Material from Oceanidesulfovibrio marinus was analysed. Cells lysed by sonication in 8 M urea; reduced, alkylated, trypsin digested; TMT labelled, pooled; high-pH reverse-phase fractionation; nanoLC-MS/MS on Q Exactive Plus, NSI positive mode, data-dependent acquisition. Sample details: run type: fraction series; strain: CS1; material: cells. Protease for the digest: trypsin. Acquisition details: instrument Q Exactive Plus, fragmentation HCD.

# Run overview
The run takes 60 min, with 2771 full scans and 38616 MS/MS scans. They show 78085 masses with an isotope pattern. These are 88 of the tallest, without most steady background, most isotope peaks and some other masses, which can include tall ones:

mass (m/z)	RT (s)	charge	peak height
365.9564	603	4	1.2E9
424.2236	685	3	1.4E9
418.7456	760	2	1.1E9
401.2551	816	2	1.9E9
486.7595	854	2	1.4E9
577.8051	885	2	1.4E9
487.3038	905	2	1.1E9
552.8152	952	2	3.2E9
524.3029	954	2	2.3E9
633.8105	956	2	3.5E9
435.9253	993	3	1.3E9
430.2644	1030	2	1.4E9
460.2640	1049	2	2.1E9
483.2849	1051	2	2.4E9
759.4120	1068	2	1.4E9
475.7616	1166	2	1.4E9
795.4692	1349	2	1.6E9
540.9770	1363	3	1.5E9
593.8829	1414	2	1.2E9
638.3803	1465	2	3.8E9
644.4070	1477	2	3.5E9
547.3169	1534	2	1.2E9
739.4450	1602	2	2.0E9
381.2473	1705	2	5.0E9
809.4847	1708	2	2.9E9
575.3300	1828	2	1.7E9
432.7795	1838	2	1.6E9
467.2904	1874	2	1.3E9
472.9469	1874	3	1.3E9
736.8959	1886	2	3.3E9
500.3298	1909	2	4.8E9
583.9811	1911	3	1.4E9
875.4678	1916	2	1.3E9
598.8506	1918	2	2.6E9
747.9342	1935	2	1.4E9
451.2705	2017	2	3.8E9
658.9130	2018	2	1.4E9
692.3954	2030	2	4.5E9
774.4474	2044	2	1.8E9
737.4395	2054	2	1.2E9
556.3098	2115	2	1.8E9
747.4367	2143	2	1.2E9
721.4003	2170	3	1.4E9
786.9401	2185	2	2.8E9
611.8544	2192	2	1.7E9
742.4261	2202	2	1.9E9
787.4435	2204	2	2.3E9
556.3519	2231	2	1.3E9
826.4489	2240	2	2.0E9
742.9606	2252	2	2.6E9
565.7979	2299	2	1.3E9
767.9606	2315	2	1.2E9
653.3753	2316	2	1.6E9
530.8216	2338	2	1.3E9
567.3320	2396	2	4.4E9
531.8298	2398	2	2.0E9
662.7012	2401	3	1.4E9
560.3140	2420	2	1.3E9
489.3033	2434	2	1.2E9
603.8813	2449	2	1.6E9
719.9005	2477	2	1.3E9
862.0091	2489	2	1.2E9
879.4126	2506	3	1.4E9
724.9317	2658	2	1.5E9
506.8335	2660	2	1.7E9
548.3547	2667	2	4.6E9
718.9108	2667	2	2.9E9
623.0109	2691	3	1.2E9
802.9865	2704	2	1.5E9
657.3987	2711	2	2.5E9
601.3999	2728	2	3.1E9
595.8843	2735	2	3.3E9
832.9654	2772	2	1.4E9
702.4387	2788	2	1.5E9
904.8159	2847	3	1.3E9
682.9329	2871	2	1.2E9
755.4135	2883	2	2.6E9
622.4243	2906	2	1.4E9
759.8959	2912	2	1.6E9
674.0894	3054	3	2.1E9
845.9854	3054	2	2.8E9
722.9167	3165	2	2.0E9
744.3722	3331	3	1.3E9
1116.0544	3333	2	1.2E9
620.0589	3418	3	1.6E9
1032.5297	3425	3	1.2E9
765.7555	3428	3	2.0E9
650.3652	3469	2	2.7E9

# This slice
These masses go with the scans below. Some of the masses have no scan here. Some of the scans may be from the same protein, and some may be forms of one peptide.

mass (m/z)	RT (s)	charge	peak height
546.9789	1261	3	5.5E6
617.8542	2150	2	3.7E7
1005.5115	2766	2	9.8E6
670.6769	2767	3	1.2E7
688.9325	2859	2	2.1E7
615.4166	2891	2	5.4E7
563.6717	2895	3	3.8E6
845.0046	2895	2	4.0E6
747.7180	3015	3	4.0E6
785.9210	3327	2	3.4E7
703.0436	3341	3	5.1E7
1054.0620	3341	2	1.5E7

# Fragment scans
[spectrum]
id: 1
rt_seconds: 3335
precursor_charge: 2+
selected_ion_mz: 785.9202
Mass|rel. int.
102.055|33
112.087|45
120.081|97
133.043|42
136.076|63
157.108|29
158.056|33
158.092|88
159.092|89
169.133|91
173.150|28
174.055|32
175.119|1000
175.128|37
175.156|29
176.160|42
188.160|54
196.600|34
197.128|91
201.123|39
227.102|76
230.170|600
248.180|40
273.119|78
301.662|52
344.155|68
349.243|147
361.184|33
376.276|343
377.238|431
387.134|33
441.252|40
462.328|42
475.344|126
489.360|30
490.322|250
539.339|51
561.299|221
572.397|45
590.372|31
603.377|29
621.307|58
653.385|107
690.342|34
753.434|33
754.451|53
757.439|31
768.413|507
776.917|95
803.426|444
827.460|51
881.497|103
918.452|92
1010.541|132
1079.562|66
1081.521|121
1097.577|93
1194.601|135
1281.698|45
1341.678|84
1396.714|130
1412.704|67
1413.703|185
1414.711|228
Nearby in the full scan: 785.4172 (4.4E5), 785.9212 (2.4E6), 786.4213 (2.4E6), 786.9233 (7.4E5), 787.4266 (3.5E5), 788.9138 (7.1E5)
Peak assignments: 175.119: y1 | 361.184: y3 | 561.299: y5 | 690.342: y6 | 803.426: y7 | 918.452: y8 | 1081.521: y9 | 1194.601: y10 | 377.238: b1 | 490.322: b2 | 653.385: b3 | 768.413: b4 | 881.497: b5 | 1010.541: b6 | 1097.577: b7 | 1281.698: b9 | 1396.714: b10 | 157.108: y1-H2O | 158.092: y1-NH3 | 273.119: y2-NH3 | 344.155: y3-NH3 | 1079.562: b7-H2O | 349.243: a1 | 462.328: a2 | 776.917: prec-H2O^2+ | 201.123: internal-SL | 102.055: imm. E | 112.087: imm. R-NH3 | 120.081: imm. F | 136.076: imm. Y | 230.170: cleaved tag
Candidate: (tmt)-FLYDIESLADR
Match probability: 99%
Protein: ATP-binding cassette domain-containing protein (E8L03_11710, A0ABX6NIN9)

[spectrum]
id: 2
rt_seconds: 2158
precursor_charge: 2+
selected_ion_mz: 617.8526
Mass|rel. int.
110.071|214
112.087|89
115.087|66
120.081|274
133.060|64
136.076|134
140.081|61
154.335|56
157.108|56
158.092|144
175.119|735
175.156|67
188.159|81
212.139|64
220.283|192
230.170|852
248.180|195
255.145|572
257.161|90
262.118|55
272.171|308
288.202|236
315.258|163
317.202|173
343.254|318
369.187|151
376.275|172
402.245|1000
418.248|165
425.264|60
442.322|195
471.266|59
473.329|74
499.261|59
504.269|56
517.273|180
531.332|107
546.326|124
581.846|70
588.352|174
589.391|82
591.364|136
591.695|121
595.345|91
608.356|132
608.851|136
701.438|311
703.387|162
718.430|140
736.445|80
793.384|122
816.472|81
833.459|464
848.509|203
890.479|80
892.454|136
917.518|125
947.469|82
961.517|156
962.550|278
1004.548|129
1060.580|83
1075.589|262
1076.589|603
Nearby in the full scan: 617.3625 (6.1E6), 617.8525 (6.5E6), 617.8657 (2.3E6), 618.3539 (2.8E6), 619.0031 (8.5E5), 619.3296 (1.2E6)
Peak assignments: 175.119: y1 | 402.245: y4 | 517.273: y5 | 793.384: y7 | 892.454: y8 | 343.254: b1 | 442.322: b2 | 589.391: b3 | 718.430: b4 | 833.459: b5 | 890.479: b6 | 961.517: b7 | 1060.580: b8 | 157.108: y1-H2O | 158.092: y1-NH3 | 257.161: y2-NH3 | 315.258: a1 | 608.851: prec-H2O^2+ | 112.087: imm. R-NH3 | 120.081: imm. F | 230.170: cleaved tag
Candidate: (tmt)-LVFEN(deam)GAVR
Match probability: 99%
Protein: ATP-binding cassette domain-containing protein (E8L03_11710, A0ABX6NIN9)

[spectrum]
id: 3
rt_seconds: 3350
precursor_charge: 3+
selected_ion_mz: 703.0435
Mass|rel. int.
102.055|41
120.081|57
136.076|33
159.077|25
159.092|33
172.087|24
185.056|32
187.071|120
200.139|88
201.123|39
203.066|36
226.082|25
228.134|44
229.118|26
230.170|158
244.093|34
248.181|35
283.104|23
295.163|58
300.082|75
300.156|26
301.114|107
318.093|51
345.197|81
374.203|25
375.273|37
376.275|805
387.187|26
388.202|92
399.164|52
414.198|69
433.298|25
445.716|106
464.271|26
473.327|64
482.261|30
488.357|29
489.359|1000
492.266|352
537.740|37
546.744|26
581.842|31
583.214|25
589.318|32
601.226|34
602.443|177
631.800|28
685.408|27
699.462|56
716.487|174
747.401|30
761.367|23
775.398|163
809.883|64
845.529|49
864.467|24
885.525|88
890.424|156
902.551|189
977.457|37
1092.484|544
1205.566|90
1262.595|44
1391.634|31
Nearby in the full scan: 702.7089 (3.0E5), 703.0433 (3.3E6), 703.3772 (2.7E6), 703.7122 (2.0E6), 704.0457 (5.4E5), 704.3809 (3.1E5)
Peak assignments: 376.275: y1 | 489.359: y2 | 602.443: y3 | 716.487: y4 | 845.529: y5 | 902.551: y6 | 345.197: b1 | 492.266: b2 | 589.318: b3 | 775.398: b4 | 890.424: b5 | 977.457: b6 | 1092.484: b7 | 1205.566: b8 | 1262.595: b9 | 1391.634: b10 | 699.462: y4-NH3 | 885.525: y6-NH3 | 464.271: a2 | 747.401: a4 | 159.077: internal-GE-CO | 185.056: internal-DS-H2O | 187.071: internal-GE | 200.139: internal-NL-CO | 201.123: internal-DI-CO | 203.066: internal-DS | 226.082: internal-EN-H2O | 228.134: internal-NL | 229.118: internal-DI | 244.093: internal-EN | 283.104: internal-GEN-H2O | 300.082: internal-DSD-H2O | 300.156: internal-IGE | 301.114: internal-GEN | 318.093: internal-DSD | 399.164: internal-PWD | 414.198: internal-IGEN | 601.226: internal-PWDSD | 102.055: imm. E | 120.081: imm. F | 159.092: imm. W | 230.170: cleaved tag
Candidate: (tmt)-DFPWDSDIGENLLK(tmt)
Match probability: 99%
Protein: Ribonucleoside triphosphate reductase (E8L03_16020, A0ABX6NJY1)

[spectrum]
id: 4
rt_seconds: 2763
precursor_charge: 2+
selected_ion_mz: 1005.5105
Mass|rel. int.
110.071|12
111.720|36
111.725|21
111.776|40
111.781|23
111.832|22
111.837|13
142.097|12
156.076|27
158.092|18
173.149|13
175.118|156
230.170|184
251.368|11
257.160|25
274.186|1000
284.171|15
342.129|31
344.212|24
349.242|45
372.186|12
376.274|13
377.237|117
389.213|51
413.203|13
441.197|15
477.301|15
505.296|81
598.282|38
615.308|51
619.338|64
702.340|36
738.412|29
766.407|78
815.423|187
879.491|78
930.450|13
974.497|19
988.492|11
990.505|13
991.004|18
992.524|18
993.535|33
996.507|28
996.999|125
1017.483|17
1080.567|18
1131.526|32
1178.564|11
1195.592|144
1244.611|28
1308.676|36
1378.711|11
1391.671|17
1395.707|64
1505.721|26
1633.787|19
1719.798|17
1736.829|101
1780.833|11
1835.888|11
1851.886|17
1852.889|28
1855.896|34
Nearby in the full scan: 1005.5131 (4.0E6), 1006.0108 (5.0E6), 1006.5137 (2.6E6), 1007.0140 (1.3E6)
Peak assignments: 175.118: y1 | 274.186: y2 | 389.213: y3 | 615.308: y5 | 702.340: y6 | 815.423: y7 | 930.450: y8 | 1017.483: y9 | 1131.526: y10 | 1244.611: y11 | 1391.671: y12 | 1505.721: y13 | 1633.787: y14 | 377.237: b1 | 505.296: b2 | 619.338: b3 | 766.407: b4 | 879.491: b5 | 993.535: b6 | 1080.567: b7 | 1195.592: b8 | 1308.676: b9 | 1395.707: b10 | 1736.829: b13 | 1835.888: b14 | 158.092: y1-NH3 | 257.160: y2-NH3 | 372.186: y3-NH3 | 598.282: y5-NH3 | 1178.564: b8-NH3 | 1719.798: b13-NH3 | 349.242: a1 | 477.301: a2 | 738.412: a4 | 996.507: prec-H2O^2+ | 996.999: prec-NH3^2+ | 342.129: internal-PED | 413.203: internal-DLSP | 441.197: internal-PEDV | 230.170: cleaved tag
Candidate: (tmt)-FQNFINSDLSPEDVR
Match probability: 99%
Protein: Ribonucleoside triphosphate reductase (E8L03_16020, A0ABX6NJY1)

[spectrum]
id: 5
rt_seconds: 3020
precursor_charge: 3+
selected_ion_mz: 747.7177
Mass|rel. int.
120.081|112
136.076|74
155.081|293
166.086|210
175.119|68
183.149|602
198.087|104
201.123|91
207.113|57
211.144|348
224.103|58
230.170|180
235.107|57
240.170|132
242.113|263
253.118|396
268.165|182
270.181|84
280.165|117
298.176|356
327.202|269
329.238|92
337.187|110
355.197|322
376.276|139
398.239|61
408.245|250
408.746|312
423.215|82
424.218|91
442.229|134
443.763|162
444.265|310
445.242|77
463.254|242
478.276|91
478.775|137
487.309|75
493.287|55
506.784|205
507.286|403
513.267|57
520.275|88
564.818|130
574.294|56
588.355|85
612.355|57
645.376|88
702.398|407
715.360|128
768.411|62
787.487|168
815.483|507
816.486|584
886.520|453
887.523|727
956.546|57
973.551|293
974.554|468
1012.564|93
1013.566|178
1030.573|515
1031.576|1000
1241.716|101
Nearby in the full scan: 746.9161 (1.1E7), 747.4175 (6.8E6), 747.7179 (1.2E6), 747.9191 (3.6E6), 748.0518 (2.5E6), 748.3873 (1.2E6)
Peak assignments: 175.119: y1 | 574.294: y5 | 423.215: y7^2+ | 768.411: b4 | 120.081: imm. F | 136.076: imm. Y | 230.170: cleaved tag
Candidate: (tmt)-FLYDIESLADRDTPSNR
Match probability: 50%
Protein: ATP-binding cassette domain-containing protein (E8L03_11710, A0ABX6NIN9), if the peptide is right

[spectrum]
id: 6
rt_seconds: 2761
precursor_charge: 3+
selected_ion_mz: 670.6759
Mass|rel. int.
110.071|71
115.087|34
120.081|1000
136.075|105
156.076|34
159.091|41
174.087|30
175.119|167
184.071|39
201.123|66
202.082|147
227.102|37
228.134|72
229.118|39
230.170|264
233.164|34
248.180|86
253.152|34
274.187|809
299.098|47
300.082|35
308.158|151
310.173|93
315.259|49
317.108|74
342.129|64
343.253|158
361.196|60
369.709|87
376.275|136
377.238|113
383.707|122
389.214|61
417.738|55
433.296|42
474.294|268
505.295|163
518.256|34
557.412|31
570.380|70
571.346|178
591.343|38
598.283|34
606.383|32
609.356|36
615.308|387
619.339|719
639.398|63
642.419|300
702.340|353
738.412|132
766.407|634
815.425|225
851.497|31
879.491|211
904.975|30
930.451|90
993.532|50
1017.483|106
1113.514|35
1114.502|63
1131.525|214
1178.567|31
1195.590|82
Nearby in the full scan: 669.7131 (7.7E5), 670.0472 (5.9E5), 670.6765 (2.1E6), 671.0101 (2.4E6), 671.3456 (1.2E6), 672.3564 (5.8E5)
The same neutral mass as scan 4, in a different charge state and at about the same time. Recurring here: that scan's y2, y3, y5, y6, y7, y8, y9 and y10.
Peak assignments: 175.119: y1 | 274.187: y2 | 389.214: y3 | 518.256: y4 | 615.308: y5 | 308.158: y5^2+ | 702.340: y6 | 815.425: y7 | 930.451: y8 | 1017.483: y9 | 1131.525: y10 | 377.238: b1 | 505.295: b2 | 619.339: b3 | 766.407: b4 | 879.491: b5 | 993.532: b6 | 1195.590: b8 | 598.283: y5-NH3 | 1113.514: y10-H2O | 1114.502: y10-NH3 | 1178.567: b8-NH3 | 591.343: a3 | 738.412: a4 | 851.497: a5 | 174.087: internal-NS-CO | 184.071: internal-NS-H2O | 201.123: internal-LS | 202.082: internal-NS | 227.102: internal-PE | 228.134: internal-IN | 229.118: internal-DL | 299.098: internal-NSD-H2O | 317.108: internal-NSD | 342.129: internal-PED | 120.081: imm. F | 230.170: cleaved tag
Candidate: (tmt)-FQNFINSDLSPEDVR
Match probability: 99%
Protein: Ribonucleoside triphosphate reductase (E8L03_16020, A0ABX6NJY1)

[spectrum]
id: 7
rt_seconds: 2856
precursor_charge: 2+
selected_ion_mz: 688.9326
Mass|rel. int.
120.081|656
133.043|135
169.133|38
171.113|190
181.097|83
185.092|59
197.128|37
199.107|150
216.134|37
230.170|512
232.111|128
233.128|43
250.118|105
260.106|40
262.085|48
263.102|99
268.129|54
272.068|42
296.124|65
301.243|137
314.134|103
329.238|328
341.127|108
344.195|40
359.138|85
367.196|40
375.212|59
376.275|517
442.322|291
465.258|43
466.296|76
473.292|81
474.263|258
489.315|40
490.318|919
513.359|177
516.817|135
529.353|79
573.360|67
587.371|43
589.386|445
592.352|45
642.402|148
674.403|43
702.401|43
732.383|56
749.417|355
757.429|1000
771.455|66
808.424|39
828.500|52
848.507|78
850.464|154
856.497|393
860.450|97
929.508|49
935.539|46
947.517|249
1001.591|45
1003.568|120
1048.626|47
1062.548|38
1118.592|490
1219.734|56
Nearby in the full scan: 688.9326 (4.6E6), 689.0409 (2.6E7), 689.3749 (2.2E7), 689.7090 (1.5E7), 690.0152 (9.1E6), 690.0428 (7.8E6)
Peak assignments: 376.275: y1 | 848.507: y5 | 935.539: y6 | 1048.626: y7 | 329.238: b1 | 442.322: b2 | 529.353: b3 | 1001.591: b7 | 473.292: y2-H2O | 301.243: a1 | 120.081: imm. F | 230.170: cleaved tag
Candidate: (tmt)-VLSPFIDK(tmt)
Match probability: 90%
Protein: Amidoligase (E8L03_17720, A0ABX6NKA6)
Looks chimeric with: (tmt)-VLAEDVFDPTC(cam)VNK(tmt) (3+), giving 490.318: y2 | 513.359: b3 | 589.386: y3 | 642.402: b4 | 749.417: y4 | 757.429: b5 | 850.464: y5 | 856.497: b6 | 947.517: y6 | 1003.568: b7 | 1062.548: y7 | 1118.592: b8

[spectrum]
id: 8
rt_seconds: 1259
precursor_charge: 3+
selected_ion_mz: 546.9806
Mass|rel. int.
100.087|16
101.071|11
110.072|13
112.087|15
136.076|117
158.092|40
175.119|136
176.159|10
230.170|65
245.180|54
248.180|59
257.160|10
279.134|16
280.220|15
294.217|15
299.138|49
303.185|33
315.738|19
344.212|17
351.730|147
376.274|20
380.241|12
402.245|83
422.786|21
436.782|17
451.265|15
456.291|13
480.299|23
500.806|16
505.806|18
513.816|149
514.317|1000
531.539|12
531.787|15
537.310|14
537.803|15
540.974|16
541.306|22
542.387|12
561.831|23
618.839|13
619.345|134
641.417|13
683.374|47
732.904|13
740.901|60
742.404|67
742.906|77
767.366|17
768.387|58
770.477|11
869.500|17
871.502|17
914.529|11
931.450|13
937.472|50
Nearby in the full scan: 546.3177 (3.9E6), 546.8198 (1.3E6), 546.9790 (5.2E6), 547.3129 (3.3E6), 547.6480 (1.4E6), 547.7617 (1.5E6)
Peak assignments: 175.119: y1 | 402.245: y3 | 767.366: y6 | 937.472: y8 | 294.217: b1^2+ | 351.730: b2^2+ | 380.241: b3^2+ | 436.782: b4^2+ | 480.299: b5^2+ | 561.831: b6^2+ | 619.345: b7^2+ | 683.374: b8^2+ | 732.904: b9^2+ | 158.092: y1-NH3 | 257.160: y2-NH3 | 540.974: prec-H2O^3+ | 541.306: prec-NH3^3+ | 101.071: imm. Q | 112.087: imm. R-NH3 | 136.076: imm. Y | 230.170: cleaved tag
Candidate: (tmt)-K(tmt)DGLSYDQVR
Match probability: 99%
Protein: Ribonucleoside triphosphate reductase (E8L03_16020, A0ABX6NJY1)

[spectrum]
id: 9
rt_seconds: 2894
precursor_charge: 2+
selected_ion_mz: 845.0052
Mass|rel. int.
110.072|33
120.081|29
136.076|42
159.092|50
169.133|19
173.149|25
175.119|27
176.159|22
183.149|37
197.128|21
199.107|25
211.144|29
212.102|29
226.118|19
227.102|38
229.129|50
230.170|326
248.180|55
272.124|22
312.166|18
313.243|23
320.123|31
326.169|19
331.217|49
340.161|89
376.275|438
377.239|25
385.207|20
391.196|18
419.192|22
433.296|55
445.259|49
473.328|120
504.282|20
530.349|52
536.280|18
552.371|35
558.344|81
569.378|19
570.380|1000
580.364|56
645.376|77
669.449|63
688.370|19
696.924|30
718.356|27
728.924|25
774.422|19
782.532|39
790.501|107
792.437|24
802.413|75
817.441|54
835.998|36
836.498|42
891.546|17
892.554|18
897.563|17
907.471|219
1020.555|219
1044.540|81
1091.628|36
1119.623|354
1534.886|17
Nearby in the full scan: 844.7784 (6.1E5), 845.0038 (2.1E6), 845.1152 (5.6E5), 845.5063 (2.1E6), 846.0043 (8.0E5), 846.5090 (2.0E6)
Peak assignments: 376.275: y1 | 473.328: y2 | 570.380: y3 | 669.449: y4 | 782.532: y5 | 897.563: y6 | 331.217: b1 | 445.259: b2 | 558.344: b3 | 645.376: b4 | 792.437: b5 | 907.471: b6 | 1020.555: b7 | 1119.623: b8 | 552.371: y3-H2O | 530.349: a3 | 1091.628: a8 | 835.998: prec-H2O^2+ | 169.133: internal-VP-CO | 197.128: internal-VP | 120.081: imm. F | 230.170: cleaved tag | 836.498: prec-H2O^2+ isotope
Candidate: (tmt)-TNLSFDLVPPK(tmt)
Match probability: 99%
Protein: Ribonucleoside triphosphate reductase (E8L03_16020, A0ABX6NJY1)

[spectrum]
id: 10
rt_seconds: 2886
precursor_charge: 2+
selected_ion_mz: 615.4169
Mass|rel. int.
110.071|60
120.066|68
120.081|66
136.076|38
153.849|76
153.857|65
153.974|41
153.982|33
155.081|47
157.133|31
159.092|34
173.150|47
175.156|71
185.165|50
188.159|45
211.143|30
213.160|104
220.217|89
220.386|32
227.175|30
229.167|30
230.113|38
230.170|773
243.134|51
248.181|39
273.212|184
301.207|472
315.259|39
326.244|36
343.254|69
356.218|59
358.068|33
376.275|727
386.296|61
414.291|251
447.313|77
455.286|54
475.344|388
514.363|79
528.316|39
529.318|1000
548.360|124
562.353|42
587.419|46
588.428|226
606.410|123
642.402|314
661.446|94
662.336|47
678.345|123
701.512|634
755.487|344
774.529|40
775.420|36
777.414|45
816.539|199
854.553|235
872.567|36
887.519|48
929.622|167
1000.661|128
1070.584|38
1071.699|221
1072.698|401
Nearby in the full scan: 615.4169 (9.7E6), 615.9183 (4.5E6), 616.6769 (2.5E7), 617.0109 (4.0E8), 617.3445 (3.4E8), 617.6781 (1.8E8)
Peak assignments: 376.275: y1 | 475.344: y2 | 588.428: y3 | 701.512: y4 | 816.539: y5 | 929.622: y6 | 301.207: b1 | 414.291: b2 | 529.318: b3 | 642.402: b4 | 755.487: b5 | 854.553: b6 | 273.212: a1 | 386.296: a2 | 606.410: prec-H2O^2+ | 185.165: internal-LV-CO | 213.160: internal-LV | 227.175: internal-LL | 326.244: internal-LLV | 455.286: internal-LDLL | 230.170: cleaved tag
Candidate: (tmt)-ALDLLVK(tmt)
Match probability: 99%
Protein: ATP-binding cassette domain-containing protein (E8L03_11710, A0ABX6NIN9)

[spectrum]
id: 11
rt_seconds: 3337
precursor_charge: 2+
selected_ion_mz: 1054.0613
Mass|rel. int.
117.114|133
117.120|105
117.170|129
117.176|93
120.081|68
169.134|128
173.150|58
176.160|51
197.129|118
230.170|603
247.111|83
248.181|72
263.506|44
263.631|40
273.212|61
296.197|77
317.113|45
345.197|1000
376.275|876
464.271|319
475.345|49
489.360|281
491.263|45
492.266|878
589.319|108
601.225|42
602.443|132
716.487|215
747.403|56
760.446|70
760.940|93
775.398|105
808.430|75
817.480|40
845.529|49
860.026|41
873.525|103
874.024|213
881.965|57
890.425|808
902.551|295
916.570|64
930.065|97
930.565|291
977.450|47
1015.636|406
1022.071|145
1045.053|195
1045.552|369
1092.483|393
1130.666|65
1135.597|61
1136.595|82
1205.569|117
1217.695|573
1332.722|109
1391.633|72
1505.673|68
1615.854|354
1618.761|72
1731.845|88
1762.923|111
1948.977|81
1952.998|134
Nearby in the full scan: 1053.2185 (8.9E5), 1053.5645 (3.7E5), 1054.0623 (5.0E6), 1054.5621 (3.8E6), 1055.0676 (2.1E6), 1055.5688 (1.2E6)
The same neutral mass as scan 3, in a different charge state and at about the same time. The peaks in common include scan 3's b8, b10, y1, y2, y3, y4, y5 and y6.
Peak assignments: 376.275: y1 | 489.360: y2 | 602.443: y3 | 716.487: y4 | 845.529: y5 | 902.551: y6 | 1015.636: y7 | 1130.666: y8 | 1217.695: y9 | 1332.722: y10 | 1615.854: y12 | 808.430: y12^2+ | 1762.923: y13 | 881.965: y13^2+ | 345.197: b1 | 492.266: b2 | 589.319: b3 | 775.398: b4 | 890.425: b5 | 977.450: b6 | 1092.483: b7 | 1205.569: b8 | 1391.633: b10 | 1505.673: b11 | 1618.761: b12 | 1731.845: b13 | 464.271: a2 | 747.403: a4 | 1045.053: prec-H2O^2+ | 1045.552: prec-NH3^2+ | 601.225: internal-PWDSD | 120.081: imm. F | 230.170: cleaved tag
Candidate: (tmt)-DFPWDSDIGENLLK(tmt)
Match probability: 99%
Protein: Ribonucleoside triphosphate reductase (E8L03_16020, A0ABX6NJY1)

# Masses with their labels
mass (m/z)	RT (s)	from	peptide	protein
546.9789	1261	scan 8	(tmt)-K(tmt)DGLSYDQVR	Ribonucleoside triphosphate reductase (A0ABX6NJY1)
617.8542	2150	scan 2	(tmt)-LVFEN(deam)GAVR	ATP-binding cassette domain-containing protein (A0ABX6NIN9)
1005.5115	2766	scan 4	(tmt)-FQNFINSDLSPEDVR	Ribonucleoside triphosphate reductase (A0ABX6NJY1)
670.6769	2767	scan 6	(tmt)-FQNFINSDLSPEDVR	Ribonucleoside triphosphate reductase (A0ABX6NJY1)
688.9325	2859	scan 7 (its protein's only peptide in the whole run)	(tmt)-VLSPFIDK(tmt)	Amidoligase (A0ABX6NKA6) (rests on one peptide)
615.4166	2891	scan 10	(tmt)-ALDLLVK(tmt)	ATP-binding cassette domain-containing protein (A0ABX6NIN9)
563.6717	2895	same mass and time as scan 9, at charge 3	(tmt)-TNLSFDLVPPK(tmt)	Ribonucleoside triphosphate reductase (A0ABX6NJY1)
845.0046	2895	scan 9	(tmt)-TNLSFDLVPPK(tmt)	Ribonucleoside triphosphate reductase (A0ABX6NJY1)
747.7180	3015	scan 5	(tmt)-FLYDIESLADRDTPSNR (only a guess)	ATP-binding cassette domain-containing protein (A0ABX6NIN9), if the peptide is right
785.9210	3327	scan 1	(tmt)-FLYDIESLADR	ATP-binding cassette domain-containing protein (A0ABX6NIN9)
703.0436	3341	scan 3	(tmt)-DFPWDSDIGENLLK(tmt)	Ribonucleoside triphosphate reductase (A0ABX6NJY1)
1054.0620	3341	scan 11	(tmt)-DFPWDSDIGENLLK(tmt)	Ribonucleoside triphosphate reductase (A0ABX6NJY1)

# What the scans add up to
- Scans 1, 2 and 10: 3 peptides of ATP-binding cassette domain-containing protein (E8L03_11710, A0ABX6NIN9). These scans cover residues 49-59, 183-189 and 211-219 of its 256 residues. Scan 5 may belong here too.
- Scans 3, 4, 6, 8, 9 and 11: 4 peptides of Ribonucleoside triphosphate reductase (E8L03_16020, A0ABX6NJY1). These scans cover residues 236-245, 268-278, 336-349 and 359-373 of its 688 residues.